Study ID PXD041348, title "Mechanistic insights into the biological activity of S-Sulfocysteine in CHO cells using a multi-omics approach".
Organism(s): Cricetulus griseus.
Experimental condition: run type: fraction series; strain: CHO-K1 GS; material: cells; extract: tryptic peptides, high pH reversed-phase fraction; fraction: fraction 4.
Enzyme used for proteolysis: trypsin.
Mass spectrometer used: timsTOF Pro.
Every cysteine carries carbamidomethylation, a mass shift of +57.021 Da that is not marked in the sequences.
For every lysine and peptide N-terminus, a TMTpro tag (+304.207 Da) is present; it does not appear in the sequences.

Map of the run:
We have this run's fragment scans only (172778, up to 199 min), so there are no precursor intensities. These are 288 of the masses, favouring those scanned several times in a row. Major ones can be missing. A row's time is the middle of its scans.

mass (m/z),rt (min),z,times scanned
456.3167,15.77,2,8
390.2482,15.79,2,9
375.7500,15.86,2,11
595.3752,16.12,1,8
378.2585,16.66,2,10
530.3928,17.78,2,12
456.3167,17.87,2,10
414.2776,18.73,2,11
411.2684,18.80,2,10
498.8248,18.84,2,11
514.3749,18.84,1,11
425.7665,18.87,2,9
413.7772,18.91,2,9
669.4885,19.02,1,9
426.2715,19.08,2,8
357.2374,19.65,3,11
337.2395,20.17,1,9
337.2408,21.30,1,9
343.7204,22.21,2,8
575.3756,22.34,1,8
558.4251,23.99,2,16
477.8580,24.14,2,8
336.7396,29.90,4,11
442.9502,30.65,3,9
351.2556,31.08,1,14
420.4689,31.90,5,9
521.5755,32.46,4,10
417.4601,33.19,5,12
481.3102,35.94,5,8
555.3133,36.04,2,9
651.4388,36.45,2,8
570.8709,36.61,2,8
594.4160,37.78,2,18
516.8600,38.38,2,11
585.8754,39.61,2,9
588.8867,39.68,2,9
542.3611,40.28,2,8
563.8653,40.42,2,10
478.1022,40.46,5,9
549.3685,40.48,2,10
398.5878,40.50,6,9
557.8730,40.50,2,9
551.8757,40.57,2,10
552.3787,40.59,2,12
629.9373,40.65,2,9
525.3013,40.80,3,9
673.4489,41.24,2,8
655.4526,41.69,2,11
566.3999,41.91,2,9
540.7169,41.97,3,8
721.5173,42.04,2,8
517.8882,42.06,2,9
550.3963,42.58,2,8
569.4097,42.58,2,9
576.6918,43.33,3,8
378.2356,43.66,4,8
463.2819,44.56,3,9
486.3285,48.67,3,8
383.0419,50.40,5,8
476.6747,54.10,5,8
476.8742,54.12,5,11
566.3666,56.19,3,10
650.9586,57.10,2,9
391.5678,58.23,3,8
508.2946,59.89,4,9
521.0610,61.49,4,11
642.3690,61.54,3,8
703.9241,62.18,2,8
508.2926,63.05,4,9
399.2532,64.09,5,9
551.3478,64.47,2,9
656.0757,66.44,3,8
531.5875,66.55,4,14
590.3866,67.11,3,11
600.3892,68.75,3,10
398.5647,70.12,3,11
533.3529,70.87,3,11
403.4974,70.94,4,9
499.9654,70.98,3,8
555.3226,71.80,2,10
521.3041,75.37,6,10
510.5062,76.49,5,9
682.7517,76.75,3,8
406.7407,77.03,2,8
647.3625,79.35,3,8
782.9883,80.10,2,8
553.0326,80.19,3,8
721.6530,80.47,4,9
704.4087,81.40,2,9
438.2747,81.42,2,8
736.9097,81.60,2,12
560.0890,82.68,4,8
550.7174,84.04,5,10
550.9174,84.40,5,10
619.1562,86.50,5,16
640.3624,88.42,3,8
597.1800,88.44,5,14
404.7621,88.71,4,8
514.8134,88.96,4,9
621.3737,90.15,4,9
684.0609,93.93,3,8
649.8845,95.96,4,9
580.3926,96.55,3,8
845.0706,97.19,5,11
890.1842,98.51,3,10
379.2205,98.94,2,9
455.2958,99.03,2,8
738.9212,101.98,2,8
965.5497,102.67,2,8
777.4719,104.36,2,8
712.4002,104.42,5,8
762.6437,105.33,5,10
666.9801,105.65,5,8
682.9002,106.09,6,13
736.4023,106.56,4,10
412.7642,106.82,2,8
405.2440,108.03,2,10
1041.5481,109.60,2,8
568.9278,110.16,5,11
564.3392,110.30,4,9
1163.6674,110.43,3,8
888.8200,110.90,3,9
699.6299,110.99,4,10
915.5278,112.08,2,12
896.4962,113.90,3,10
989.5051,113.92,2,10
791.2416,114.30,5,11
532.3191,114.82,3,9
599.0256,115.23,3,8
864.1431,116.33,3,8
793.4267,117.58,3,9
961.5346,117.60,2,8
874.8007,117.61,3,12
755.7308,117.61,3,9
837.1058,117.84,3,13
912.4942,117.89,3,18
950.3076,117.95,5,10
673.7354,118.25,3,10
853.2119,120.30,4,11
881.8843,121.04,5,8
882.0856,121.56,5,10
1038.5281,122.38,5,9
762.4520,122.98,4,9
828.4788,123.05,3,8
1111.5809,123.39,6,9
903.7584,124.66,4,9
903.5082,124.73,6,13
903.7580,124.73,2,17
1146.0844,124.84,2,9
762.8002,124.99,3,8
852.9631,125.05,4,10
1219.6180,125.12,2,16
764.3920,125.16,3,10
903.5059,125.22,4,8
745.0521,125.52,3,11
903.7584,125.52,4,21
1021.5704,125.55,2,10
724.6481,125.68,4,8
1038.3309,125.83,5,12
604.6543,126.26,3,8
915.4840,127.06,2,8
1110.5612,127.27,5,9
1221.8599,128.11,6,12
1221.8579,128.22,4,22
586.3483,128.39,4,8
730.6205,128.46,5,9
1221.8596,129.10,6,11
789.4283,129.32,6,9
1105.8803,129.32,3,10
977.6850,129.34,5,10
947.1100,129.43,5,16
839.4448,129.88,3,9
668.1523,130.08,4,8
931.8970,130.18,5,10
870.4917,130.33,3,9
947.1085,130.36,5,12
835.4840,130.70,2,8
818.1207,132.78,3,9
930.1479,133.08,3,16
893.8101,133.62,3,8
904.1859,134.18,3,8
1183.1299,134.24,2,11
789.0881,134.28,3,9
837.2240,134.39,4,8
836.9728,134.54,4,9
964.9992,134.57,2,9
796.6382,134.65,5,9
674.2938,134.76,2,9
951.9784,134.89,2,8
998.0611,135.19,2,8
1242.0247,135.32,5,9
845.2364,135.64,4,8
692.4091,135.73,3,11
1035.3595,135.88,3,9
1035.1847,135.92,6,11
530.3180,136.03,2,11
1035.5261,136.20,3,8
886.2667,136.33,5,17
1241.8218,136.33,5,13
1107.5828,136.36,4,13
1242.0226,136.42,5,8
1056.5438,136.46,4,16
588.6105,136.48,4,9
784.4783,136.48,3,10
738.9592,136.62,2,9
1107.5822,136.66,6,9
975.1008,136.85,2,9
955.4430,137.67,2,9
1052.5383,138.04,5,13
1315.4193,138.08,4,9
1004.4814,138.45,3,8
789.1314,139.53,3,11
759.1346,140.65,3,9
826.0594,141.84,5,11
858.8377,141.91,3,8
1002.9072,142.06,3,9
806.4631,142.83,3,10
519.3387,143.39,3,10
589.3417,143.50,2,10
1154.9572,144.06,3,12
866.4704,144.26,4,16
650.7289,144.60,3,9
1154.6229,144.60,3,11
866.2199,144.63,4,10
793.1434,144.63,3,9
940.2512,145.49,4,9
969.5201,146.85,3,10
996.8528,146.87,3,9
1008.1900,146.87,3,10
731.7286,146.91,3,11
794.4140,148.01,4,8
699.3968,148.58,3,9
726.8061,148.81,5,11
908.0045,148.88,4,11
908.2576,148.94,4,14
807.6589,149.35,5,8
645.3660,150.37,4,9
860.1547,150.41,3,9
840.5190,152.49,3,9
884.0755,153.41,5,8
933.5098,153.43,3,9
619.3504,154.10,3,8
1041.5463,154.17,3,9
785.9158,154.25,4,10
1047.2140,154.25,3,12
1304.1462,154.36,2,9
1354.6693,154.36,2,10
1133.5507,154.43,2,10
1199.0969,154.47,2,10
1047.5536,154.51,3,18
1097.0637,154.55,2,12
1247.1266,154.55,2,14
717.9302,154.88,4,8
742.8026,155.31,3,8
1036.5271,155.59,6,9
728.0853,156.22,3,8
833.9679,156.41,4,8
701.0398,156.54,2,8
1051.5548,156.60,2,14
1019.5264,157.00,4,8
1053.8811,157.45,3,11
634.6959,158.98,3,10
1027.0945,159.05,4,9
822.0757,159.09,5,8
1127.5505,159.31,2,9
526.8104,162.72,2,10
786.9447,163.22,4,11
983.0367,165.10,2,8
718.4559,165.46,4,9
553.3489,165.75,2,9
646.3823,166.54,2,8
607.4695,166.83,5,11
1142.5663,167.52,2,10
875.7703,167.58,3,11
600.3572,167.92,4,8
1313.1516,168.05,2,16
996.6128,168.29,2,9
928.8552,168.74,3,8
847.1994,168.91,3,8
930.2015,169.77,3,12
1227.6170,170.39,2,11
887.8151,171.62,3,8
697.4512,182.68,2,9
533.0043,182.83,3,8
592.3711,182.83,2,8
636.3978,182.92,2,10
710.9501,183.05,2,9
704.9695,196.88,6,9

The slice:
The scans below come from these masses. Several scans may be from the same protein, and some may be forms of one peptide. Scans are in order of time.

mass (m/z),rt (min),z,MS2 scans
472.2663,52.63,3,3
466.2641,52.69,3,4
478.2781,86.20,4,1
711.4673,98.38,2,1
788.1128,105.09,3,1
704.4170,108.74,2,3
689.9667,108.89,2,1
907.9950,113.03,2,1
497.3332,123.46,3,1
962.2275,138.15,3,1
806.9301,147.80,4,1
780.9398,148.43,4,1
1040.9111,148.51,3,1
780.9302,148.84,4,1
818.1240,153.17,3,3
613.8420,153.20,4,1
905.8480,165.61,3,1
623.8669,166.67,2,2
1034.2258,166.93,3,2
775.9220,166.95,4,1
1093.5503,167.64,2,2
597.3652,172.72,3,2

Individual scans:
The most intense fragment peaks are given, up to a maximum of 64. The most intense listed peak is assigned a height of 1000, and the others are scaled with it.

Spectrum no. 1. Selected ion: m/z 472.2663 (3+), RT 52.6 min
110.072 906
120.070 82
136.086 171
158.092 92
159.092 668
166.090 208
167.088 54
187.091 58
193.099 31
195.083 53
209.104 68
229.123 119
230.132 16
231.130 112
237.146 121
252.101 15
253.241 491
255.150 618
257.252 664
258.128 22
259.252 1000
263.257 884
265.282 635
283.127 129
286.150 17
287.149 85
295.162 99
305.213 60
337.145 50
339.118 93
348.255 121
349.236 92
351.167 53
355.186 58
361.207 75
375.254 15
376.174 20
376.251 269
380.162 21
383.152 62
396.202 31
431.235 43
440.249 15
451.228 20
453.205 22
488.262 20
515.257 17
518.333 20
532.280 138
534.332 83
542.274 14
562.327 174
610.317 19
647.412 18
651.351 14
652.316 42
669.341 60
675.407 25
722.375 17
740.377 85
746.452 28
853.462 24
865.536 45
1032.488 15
Identified fragments: imm. H 110.07, y1-NH3 158.09, imm. W 159.09, y2-NH3 286.15, intact tag 305.21, a1 348.26, b1 376.25, y3 431.24, y4-NH3 515.26, y4 532.28, a2 534.33, b2 562.33, a3 647.41, y5-NH3 652.32, y5 669.34, b3 675.41, y6 740.38, b4 746.45, y7 853.46
Match: AWIAHTQQR [99%]

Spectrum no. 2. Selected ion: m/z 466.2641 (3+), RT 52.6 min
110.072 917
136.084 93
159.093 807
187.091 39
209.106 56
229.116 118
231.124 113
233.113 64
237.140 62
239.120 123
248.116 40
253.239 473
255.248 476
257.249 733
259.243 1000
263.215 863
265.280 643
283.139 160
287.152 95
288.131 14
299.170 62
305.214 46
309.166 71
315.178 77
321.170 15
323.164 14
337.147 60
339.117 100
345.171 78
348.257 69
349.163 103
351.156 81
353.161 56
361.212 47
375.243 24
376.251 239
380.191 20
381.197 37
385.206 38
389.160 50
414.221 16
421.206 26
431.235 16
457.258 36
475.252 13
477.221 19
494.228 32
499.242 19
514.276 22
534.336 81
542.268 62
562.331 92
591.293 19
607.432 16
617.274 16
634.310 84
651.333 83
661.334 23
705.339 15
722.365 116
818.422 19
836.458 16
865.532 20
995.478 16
Identified fragments: imm. H 110.07, imm. W 159.09, intact tag 305.21, a1 348.26, int(HT(-h2o)Q) 349.16, b1 376.25, y3 431.24, int(HT(-h2o)QQ) 477.22, y4 514.28, a2 534.34, b2 562.33, y5-NH3 634.31, y5 651.33, y6-NH3 705.34, y6 722.37, y7-NH3 818.42
Match: AWIAHT(-h2o)QQR [50%]; or none of these [50%]

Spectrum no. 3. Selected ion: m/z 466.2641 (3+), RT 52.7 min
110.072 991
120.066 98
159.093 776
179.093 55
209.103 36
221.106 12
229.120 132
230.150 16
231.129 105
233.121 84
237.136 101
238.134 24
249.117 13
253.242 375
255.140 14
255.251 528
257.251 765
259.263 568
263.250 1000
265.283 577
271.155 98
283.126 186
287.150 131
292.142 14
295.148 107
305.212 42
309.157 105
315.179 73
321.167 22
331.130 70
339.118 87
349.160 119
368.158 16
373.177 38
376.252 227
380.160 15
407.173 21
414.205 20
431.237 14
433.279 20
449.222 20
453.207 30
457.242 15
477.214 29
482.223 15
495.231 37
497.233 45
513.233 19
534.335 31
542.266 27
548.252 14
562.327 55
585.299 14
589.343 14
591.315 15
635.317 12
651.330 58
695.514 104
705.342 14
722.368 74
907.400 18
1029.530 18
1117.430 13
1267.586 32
Identified fragments: no ion series assigned
Match: none found

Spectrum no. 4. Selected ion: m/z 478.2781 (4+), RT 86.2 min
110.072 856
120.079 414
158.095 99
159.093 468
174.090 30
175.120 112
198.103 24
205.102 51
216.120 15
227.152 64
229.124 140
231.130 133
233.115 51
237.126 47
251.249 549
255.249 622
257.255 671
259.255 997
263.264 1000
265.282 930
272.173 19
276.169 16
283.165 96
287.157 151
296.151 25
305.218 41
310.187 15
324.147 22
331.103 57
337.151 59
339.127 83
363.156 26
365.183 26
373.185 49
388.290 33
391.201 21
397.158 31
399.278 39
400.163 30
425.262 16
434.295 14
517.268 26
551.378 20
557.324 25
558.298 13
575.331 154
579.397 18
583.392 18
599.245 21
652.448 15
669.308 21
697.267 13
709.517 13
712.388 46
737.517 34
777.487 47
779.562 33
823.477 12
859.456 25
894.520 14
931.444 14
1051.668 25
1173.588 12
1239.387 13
Identified fragments: imm. H 110.07, imm. F 120.08, y1-NH3 158.10, imm. W 159.09, y1 175.12, y2 276.17, y6+++ 287.16, int(DFH) 400.16, y4-H2O 557.32, y4-NH3 558.30, y4 575.33, a1 709.52, y5 712.39, b1 737.52, y6 859.46, y9 1173.59
Match: KAQDFHWLTR [99%]

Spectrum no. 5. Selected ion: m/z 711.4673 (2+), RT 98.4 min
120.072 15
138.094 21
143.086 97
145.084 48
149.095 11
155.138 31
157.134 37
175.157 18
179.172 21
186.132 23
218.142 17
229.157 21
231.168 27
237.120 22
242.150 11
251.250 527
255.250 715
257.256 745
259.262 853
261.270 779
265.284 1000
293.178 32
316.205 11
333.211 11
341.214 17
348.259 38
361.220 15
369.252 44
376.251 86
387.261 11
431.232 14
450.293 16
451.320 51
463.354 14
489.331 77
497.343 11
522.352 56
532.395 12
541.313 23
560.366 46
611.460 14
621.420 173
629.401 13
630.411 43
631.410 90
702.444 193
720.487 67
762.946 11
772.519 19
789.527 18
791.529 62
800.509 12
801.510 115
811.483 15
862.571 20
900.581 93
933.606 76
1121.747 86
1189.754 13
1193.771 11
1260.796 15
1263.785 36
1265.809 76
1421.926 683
Identified fragments: a1 348.26, b1 376.25, y1 451.32, b2 489.33, y2 522.35, b3 560.37, y3 621.42, b4 631.41, b5 702.44, y4 720.49, y5 791.53, b6 801.51, y6 862.57, b7 900.58, y7 933.61, parent 1421.93
Match: AIAAAVVAK [99%]

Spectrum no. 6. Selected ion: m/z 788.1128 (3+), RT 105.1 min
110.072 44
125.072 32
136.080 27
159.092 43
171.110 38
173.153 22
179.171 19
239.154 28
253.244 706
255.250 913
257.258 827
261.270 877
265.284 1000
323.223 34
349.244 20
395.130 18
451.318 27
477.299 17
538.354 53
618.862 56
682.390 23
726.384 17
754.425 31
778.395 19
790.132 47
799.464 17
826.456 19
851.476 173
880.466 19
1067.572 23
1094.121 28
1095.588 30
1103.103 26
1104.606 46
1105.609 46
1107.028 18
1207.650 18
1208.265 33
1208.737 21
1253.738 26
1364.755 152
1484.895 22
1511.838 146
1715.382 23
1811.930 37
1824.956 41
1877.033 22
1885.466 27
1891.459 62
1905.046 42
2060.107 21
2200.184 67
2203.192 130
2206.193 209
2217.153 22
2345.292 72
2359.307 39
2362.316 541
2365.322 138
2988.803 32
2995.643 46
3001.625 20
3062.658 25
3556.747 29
Identified fragments: imm. W 159.09, y1 451.32, b3++ 477.30, y2 538.35, b5++ 618.86, y4 754.43, y5 851.48, b6 1364.76, b7 1511.84, b10 1824.96, parent 2362.32
Match: DKTPWQFPTDSK [85%]; or none of these [15%]

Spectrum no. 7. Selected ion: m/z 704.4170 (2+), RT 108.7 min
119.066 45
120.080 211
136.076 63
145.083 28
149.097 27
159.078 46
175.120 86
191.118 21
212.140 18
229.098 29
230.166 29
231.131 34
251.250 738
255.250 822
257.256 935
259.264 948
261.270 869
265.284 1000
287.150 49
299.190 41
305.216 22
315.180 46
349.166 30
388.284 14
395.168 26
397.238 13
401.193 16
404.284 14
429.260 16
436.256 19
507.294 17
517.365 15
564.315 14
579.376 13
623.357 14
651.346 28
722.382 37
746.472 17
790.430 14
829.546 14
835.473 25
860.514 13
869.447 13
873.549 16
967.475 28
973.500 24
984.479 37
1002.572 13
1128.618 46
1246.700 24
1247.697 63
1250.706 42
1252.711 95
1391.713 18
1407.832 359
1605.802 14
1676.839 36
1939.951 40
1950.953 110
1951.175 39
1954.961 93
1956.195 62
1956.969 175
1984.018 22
Identified fragments: imm. Y 136.08, y1 175.12, intact tag 305.22, b4 746.47, b5 860.51, y8 1002.57, parent 1407.83
Match: TVLQNYLPR [90%]

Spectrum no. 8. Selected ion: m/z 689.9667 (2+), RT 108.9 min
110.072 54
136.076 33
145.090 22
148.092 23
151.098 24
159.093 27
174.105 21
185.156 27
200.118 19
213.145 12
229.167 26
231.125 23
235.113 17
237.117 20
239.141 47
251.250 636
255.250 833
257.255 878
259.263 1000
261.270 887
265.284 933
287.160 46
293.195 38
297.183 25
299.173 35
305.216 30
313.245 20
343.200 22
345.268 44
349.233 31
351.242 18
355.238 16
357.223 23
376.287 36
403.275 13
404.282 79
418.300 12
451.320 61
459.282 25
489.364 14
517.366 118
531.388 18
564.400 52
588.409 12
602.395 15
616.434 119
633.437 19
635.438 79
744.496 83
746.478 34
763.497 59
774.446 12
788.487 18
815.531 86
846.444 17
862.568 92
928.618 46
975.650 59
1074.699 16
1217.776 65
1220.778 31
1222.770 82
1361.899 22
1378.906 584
Identified fragments: intact tag 305.22, a1 376.29, b1 404.28, y1 451.32, b2 517.37, y2 564.40, b3 616.43, y3 635.44, b4 744.50, y4-NH3 746.48, y4 763.50, b5 815.53, y5 862.57, b6 928.62, y6 975.65
Match: VIVQALK [80%]; or VLVQAIK [10%]
I/L variants: identical fragment masses.

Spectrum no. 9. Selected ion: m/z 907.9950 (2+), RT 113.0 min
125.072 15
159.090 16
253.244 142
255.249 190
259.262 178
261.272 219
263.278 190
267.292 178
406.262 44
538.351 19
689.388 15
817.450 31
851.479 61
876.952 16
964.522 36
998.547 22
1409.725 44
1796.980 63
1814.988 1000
Identified fragments: imm. W 159.09, b1 406.26, y2 538.35, b3 689.39, b4 817.45, y5 851.48, b5 964.52, y6 998.55, y9 1409.73, parent 1814.99
Match: TPWQFPTDSK [90%]

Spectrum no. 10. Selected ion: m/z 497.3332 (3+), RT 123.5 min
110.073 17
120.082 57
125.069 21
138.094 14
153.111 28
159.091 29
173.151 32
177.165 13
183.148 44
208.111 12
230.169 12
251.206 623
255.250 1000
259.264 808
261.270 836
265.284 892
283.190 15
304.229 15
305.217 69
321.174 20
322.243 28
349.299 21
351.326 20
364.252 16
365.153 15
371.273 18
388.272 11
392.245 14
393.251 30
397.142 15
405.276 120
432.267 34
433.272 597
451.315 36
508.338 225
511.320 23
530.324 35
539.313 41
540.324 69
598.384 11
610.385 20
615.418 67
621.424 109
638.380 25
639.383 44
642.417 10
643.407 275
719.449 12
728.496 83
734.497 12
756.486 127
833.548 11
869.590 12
Identified fragments: a1 405.28, b1 433.27, y1 451.32, y2 508.34, b2 530.32, a3 615.42, y3 621.42, b3 643.41, a4 728.50, y4 734.50, b4 756.49
Match: QPLLIIGK [99%]

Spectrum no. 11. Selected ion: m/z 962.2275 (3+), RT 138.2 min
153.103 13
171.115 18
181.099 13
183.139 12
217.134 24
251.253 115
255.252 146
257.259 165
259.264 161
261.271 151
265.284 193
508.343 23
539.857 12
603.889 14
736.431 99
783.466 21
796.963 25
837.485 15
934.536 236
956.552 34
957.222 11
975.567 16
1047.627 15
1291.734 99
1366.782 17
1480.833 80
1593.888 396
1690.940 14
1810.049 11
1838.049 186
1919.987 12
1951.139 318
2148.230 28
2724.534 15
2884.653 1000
Identified fragments: y2 508.34, b4++ 539.86, b5++ 603.89, y4 736.43, y5 837.49, y6 934.54, parent-NH3+++ 956.55, y7 1047.63, y9 1291.73, b6 1366.78, b7 1480.83, a10 1810.05, b10 1838.05, b11 1951.14, parent 2884.65
Match: KLVEQCNLPFLPTPMGK [99%]

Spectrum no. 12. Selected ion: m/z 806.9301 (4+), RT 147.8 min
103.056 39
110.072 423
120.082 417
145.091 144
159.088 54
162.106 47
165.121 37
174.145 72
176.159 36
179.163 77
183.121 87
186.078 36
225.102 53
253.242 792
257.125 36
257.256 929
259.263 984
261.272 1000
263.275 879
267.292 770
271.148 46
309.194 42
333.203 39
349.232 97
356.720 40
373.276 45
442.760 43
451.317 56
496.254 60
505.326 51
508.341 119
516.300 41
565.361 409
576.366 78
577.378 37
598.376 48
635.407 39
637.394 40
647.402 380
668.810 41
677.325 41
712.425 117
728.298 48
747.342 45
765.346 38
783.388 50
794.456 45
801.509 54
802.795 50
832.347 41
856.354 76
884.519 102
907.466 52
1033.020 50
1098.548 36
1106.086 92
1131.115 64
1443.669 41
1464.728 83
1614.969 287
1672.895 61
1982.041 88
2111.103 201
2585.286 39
Identified fragments: imm. H 110.07, imm. F 120.08, y4++ 356.72, y6++ 442.76, y1 451.32, int(PPMGL) 496.25, b2 505.33, y2 508.34, y3 565.36, b3 576.37, b4 647.40, y4 712.43, int(PNSHYE) 728.30, y6 884.52, y23+++ 907.47, y16-H2O++ 1033.02, b14-H2O 1672.90, b17 2111.10
Match: VTAAPPMGLLPNSHYEQVMTAFGGK [90%]

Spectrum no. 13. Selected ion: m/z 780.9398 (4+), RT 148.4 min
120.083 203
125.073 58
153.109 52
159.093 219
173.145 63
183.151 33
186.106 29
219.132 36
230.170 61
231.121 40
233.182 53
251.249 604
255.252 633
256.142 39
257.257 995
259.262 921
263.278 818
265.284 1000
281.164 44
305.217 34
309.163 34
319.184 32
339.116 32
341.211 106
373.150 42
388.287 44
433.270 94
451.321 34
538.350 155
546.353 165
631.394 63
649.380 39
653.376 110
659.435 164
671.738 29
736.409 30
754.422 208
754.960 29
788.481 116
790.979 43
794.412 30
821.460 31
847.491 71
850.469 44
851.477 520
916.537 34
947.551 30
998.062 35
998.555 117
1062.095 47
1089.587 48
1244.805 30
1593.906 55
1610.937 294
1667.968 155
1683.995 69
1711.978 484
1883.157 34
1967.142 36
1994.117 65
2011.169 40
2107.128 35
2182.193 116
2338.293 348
Relative to scan 6, this peptide measures about 758.41 Da heavier. Recurring here: that scan's y1, y2, y4 and y5. Shifted by that mass, divided by the ion's charge: that scan's b5++ to 998.06 (b11++ here).
Identified fragments: imm. F 120.08, imm. W 159.09, b1 433.27, y1 451.32, y2 538.35, b2 546.35, int(DKT) 649.38, y3 653.38, b3 659.44, y4-H2O 736.41, y4 754.42, b4 788.48, b9-H2O++ 847.49, y5 851.48, b5 916.54, b11++ 998.06, y6 998.56, b12++ 1062.10, b8-NH3 1593.91, b8 1610.94, a9 1684.00, b9 1711.98
Match: QLLEQFDKTPWQFPTDSK [99%]

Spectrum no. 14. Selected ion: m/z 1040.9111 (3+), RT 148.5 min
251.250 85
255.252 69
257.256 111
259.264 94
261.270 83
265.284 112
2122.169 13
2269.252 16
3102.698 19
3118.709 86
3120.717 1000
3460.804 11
Identified fragments: parent 3120.72
Match: QLLEQFDKTPWQFPTDSK [60%]; or none of these [40%]

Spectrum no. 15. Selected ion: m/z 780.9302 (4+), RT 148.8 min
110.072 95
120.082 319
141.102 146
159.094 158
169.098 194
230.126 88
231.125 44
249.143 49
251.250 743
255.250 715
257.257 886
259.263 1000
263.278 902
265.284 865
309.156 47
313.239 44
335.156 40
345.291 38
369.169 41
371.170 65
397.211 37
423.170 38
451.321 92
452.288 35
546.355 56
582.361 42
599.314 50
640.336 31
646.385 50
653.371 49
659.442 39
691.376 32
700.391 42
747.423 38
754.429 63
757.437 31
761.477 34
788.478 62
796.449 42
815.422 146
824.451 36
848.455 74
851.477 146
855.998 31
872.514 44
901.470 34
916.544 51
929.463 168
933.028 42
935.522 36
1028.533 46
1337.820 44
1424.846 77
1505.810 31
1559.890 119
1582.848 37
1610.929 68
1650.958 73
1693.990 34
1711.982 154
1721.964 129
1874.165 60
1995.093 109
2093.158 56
The same precursor as scan 13 and at about the same time. The peaks in common include that scan's b4, b5, b8, b9, y1, y3, y4 and y5.
Identified fragments: imm. F 120.08, imm. W 159.09, y1 451.32, b2 546.36, y3 653.37, b3 659.44, y4 754.43, b4 788.48, y5 851.48, b5 916.54, b8 1610.93, b9-H2O 1693.99, b9 1711.98, b11 1995.09
Match: QLLEQFDKTPWQFPTDSK [99%]

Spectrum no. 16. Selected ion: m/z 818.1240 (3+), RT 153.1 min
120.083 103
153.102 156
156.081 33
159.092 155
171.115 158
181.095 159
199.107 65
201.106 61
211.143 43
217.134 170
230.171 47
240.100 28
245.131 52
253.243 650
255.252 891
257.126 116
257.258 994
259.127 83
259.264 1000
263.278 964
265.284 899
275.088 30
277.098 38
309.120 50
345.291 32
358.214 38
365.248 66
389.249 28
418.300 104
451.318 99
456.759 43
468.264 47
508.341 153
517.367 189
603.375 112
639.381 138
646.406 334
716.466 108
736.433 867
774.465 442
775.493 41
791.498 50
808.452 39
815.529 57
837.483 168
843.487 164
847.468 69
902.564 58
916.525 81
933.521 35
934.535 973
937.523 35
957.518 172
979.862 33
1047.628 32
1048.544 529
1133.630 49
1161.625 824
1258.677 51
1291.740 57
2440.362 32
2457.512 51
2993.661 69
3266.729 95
Compared with scan 11, the neutral mass is about 432.31 Da lighter. Recurring here: that scan's y2, y4, y5, y6, y7 and y9. Shifted by that mass: scan 11's b7 to 1048.54 (b6 here).
Identified fragments: imm. F 120.08, int(LPF) 358.21, b1 418.30, y1 451.32, y2 508.34, b2 517.37, y3 639.38, b3 646.41, y4 736.43, b4 774.47, y5 837.48, y6-H2O 916.53, y6 934.54, y7 1047.63, b6 1048.54, a7 1133.63, b7 1161.63, b8 1258.68, y9 1291.74
Match: LVEQCNLPFLPTPMGK [99%]

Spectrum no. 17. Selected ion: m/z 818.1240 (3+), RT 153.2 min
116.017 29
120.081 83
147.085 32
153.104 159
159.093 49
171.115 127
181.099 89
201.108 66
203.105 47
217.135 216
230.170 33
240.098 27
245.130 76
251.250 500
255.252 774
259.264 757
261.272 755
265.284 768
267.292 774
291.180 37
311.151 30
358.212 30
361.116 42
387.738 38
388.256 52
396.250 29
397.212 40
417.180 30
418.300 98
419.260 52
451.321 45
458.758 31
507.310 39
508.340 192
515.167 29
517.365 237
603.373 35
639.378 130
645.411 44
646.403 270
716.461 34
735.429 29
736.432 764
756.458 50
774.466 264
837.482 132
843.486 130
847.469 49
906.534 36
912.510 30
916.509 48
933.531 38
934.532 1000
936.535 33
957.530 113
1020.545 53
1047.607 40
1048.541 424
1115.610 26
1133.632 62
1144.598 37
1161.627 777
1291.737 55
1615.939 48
Same precursor as scan 16 and at about the same time. Recurring here: that scan's y1, y2, y3, y4, y5, y6, y7 and y9.
Identified fragments: imm. F 120.08, int(PF-CO) 217.14, int(PF) 245.13, int(LPF) 358.21, b1 418.30, y1 451.32, y6-H2O++ 458.76, y2 508.34, b2 517.37, y3 639.38, b3 646.40, y4 736.43, b4-H2O 756.46, b4 774.47, y5 837.48, y6-H2O 916.51, y6 934.53, a6 1020.55, y7 1047.61, b6 1048.54, a7 1133.63, b7-NH3 1144.60, b7 1161.63, y9 1291.74
Match: LVEQCNLPFLPTPMGK [99%]

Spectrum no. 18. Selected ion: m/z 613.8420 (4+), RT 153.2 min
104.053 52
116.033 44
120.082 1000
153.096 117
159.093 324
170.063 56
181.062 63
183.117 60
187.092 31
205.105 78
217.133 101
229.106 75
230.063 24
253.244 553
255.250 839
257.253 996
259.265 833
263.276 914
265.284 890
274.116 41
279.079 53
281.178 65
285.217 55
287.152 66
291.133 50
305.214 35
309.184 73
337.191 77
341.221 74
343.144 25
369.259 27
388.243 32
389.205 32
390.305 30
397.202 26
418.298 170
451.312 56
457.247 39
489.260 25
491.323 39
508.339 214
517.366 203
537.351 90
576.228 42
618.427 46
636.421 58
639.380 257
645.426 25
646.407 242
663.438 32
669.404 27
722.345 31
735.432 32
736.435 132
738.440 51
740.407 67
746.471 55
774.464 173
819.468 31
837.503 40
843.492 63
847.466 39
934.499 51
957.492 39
The same neutral mass as scan 16, at another charge and at about the same time. The peaks in common include that scan's b1, b2, b3, b4, y2, y3 and y4.
Identified fragments: imm. M 104.05, imm. F 120.08, intact tag 305.21, a1 390.31, b1 418.30, y2 508.34, b2 517.37, y3 639.38, b3 646.41, y4 736.44, a4 746.47, b4 774.46, y5-H2O 819.47, b5 934.50
Match: LVEQCNLPFLPTPMGK [99%]

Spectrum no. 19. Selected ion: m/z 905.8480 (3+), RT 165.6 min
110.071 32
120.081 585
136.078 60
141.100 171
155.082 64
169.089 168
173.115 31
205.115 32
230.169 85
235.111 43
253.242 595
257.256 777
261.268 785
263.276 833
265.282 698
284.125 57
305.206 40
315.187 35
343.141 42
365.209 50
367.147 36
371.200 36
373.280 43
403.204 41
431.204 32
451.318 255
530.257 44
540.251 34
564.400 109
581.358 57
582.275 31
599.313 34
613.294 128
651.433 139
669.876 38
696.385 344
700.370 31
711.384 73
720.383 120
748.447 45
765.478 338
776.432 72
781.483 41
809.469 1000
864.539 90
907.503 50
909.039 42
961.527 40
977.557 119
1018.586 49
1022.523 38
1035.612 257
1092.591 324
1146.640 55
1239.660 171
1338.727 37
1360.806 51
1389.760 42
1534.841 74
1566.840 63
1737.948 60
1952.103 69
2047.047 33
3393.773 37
Identified fragments: imm. F 120.08, imm. Y 136.08, int(PAD) 284.13, y1 451.32, int(PADFV) 530.26, y2 564.40, b2 581.36, y3 651.43, b3 696.39, y4-NH3 748.45, y4 765.48, b4 809.47, y5 864.54, b6 977.56, y7-NH3 1018.59, y7 1035.61, b7 1092.59, y8-NH3 1146.64, b8 1239.66, b9 1338.73, b11-H2O 1534.84, b13 1737.95, b16-H2O 2047.05
Match: YIDIPADFVTLQGNVNSIK [99%]

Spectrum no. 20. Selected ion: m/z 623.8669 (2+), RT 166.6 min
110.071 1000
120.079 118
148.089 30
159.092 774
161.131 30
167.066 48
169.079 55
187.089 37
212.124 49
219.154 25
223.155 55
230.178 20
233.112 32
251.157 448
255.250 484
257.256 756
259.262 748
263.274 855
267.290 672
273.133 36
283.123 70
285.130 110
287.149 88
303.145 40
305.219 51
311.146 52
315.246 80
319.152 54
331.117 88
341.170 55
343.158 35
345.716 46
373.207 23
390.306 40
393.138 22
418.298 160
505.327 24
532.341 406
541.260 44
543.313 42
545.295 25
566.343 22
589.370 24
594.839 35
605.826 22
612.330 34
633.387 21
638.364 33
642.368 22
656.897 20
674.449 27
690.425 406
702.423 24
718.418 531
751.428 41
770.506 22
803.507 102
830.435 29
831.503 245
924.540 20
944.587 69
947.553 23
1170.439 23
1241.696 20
Identified fragments: imm. H 110.07, imm. F 120.08, imm. W 159.09, y2 303.15, a1 390.31, b1 418.30, b2 532.34, a3 690.43, b3 718.42, a4 803.51, b4 831.50, b5 944.59
Match: LNWILHF [85%]; or none of these [15%]

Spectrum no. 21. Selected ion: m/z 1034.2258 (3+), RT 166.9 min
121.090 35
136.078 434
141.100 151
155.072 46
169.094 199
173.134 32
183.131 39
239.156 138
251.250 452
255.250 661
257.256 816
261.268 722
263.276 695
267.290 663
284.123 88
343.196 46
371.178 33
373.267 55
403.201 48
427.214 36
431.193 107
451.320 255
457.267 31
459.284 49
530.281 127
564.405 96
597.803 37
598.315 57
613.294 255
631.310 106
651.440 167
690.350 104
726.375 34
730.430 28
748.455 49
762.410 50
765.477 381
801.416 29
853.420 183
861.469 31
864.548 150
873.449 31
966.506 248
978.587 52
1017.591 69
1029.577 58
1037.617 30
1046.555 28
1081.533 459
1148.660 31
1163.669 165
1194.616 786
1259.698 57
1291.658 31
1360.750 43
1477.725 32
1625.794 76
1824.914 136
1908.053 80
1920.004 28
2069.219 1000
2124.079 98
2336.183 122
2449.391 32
Compared with scan 19, the neutral mass is about 385.13 Da heavier. Recurring here: scan 19's y1, y2, y3, y4 and y5. Moved by the same mass: scan 19's b2 to 966.51 (b6 here), b3 to 1081.53 (b7 here), b4 to 1194.62 (b8 here), b7 to 1477.73 (b11 here).
Identified fragments: imm. Y 136.08, int(PAD) 284.12, int(TLQ) 343.20, int(PADF) 431.19, y1 451.32, b2 459.28, y2 564.41, int(PADFVT) 631.31, y3 651.44, b4 690.35, y11-NH3++ 730.43, y4-NH3 748.46, y4 765.48, b5 853.42, y13-NH3++ 861.47, y5 864.55, b6 966.51, y6 978.59, y7-H2O 1017.59, b7 1081.53, y8 1163.67, b8 1194.62, b9 1291.66, b11 1477.73, b14 1824.91, b15-H2O 1920.00, b19 2336.18
Match: PGACYIDIPADFVTLQGNVNSIK [99%]

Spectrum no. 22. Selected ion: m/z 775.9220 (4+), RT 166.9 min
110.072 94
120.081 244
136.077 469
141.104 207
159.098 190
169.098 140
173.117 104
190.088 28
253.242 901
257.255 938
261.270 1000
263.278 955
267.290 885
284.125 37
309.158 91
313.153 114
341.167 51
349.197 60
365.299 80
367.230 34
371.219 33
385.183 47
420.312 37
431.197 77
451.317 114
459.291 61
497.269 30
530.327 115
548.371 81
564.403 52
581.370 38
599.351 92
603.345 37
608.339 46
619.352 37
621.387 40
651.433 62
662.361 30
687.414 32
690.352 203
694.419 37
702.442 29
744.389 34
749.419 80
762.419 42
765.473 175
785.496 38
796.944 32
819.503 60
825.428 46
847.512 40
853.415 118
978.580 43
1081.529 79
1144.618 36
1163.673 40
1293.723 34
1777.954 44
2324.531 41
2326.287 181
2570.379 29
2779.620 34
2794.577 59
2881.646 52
The same neutral mass as scan 21, in a different charge state and at about the same time. Recurring here: that scan's b5, b7, y1, y2, y3, y4, y6 and y8.
Identified fragments: imm. F 120.08, imm. Y 136.08, y1 451.32, b2 459.29, b3 530.33, y2 564.40, y3 651.43, a4 662.36, b4 690.35, y4 765.47, y5-NH3 847.51, b5 853.42, y6 978.58, b7 1081.53, y8 1163.67
Match: PGACYIDIPADFVTLQGNVNSIK [99%]

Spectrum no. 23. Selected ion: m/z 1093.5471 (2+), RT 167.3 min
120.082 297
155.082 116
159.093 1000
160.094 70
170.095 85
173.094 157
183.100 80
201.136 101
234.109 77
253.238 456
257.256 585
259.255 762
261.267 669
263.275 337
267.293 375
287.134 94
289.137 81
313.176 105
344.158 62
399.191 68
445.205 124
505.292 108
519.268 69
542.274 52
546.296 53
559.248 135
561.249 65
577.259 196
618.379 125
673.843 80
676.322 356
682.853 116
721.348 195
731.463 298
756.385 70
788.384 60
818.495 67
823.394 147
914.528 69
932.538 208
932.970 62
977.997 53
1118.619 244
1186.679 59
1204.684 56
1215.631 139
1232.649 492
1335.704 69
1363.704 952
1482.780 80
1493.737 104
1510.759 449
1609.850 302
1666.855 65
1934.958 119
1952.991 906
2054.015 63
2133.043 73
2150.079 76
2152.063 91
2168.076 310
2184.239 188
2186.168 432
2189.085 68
Identified fragments: imm. F 120.08, int(AT-H2O) 155.08, imm. W 159.09, int(AT) 173.09, y2 234.11, y3-H2O 287.13, int(GSQA) 344.16, b2 505.29, y6-H2O 559.25, y6 577.26, b3 618.38, y7 676.32, b4 731.46, b5 818.50, y8 823.39, b6-H2O 914.53, b6 932.54, b7 1118.62, b8-NH3 1215.63, b8 1232.65, a9 1335.70, b9 1363.70, a10 1482.78, b10-NH3 1493.74, b10 1510.76, b11 1609.85, b12 1666.86, b15-H2O 1934.96, b15 1952.99, b16 2054.02
Match: AEILSNWNMFVGSQATN [99%]

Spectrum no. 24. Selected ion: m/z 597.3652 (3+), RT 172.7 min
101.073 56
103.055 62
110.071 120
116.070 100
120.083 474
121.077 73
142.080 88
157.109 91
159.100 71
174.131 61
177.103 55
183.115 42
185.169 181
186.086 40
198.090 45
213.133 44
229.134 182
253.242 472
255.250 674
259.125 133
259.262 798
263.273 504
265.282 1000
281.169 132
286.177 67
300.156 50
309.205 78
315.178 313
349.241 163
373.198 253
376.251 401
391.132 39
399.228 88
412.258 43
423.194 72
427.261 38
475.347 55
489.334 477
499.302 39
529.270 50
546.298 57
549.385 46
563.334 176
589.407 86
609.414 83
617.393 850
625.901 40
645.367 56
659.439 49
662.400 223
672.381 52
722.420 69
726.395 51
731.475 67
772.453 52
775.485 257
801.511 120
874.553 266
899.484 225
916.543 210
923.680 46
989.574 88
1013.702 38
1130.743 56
Identified fragments: imm. F 120.08, y1-H2O 157.11, y2-NH3 229.13, int(LAD) 300.16, b1 376.25, b2 489.33, y5-NH3 546.30, y5 563.33, a3 589.41, b3 617.39, y6-NH3 645.37, y6 662.40, y7 775.49, b5 801.51, y8 874.55, b6 916.54, y9 989.57
Match: ALQLADVIVLFGAR [99%]

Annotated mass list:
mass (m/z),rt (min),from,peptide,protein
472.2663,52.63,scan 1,AWIAHTQQR,Reticulocalbin-3 (A0A8C2LGE9)
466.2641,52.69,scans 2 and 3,AWIAHT(-h2o)QQR (only a guess),"Reticulocalbin-3 (A0A8C2LGE9), if the peptide is right"
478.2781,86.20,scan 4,KAQDFHWLTR,Hacl1
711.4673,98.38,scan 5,AIAAAVVAK,Hacl1
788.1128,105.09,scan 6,DKTPWQFPTDSK,Hacl1
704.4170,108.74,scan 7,TVLQNYLPR,Hacl1
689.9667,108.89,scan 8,VIVQALK (I or L uncertain),Hacl1
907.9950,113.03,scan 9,TPWQFPTDSK,Hacl1
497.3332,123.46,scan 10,QPLLIIGK,Hacl1
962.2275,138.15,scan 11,KLVEQCNLPFLPTPMGK,Hacl1
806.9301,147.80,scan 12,VTAAPPMGLLPNSHYEQVMTAFGGK,Hacl1
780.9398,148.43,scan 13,QLLEQFDKTPWQFPTDSK,Hacl1
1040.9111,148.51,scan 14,QLLEQFDKTPWQFPTDSK (uncertain),"Hacl1, if the peptide is right"
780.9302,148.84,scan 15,QLLEQFDKTPWQFPTDSK,Hacl1
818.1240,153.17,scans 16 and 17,LVEQCNLPFLPTPMGK,Hacl1
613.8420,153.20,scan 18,LVEQCNLPFLPTPMGK,Hacl1
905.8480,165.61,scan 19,YIDIPADFVTLQGNVNSIK,Hacl1
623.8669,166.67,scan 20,LNWILHF,Hacl1
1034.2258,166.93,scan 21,PGACYIDIPADFVTLQGNVNSIK,Hacl1
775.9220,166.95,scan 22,PGACYIDIPADFVTLQGNVNSIK,Hacl1
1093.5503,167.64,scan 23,AEILSNWNMFVGSQATN,Reticulocalbin-3 (A0A8C2LGE9)
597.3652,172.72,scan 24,ALQLADVIVLFGAR,Hacl1

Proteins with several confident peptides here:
- Scans 1 and 23: 2 peptides of Reticulocalbin-3 (A0A8C2LGE9). These scans cover residues 104-112 and 300-316 of its 328 residues. Scan 2 may belong here too.
- Scans 4, 5, 6, 7, 8, 9, 10, 11, 12, 13, 15, 16, 17, 18, 19, 20, 21, 22 and 24: 15 peptides of 2-hydroxyacyl-CoA lyase (Hacl1, A0A8C2N1A3). These scans cover residues 16-22, 133-155, 185-192, 205-221, 239-259, 301-318, 377-385, 403-411, 474-498 and 536-545 of its 548 residues. Scan 14 may belong here too.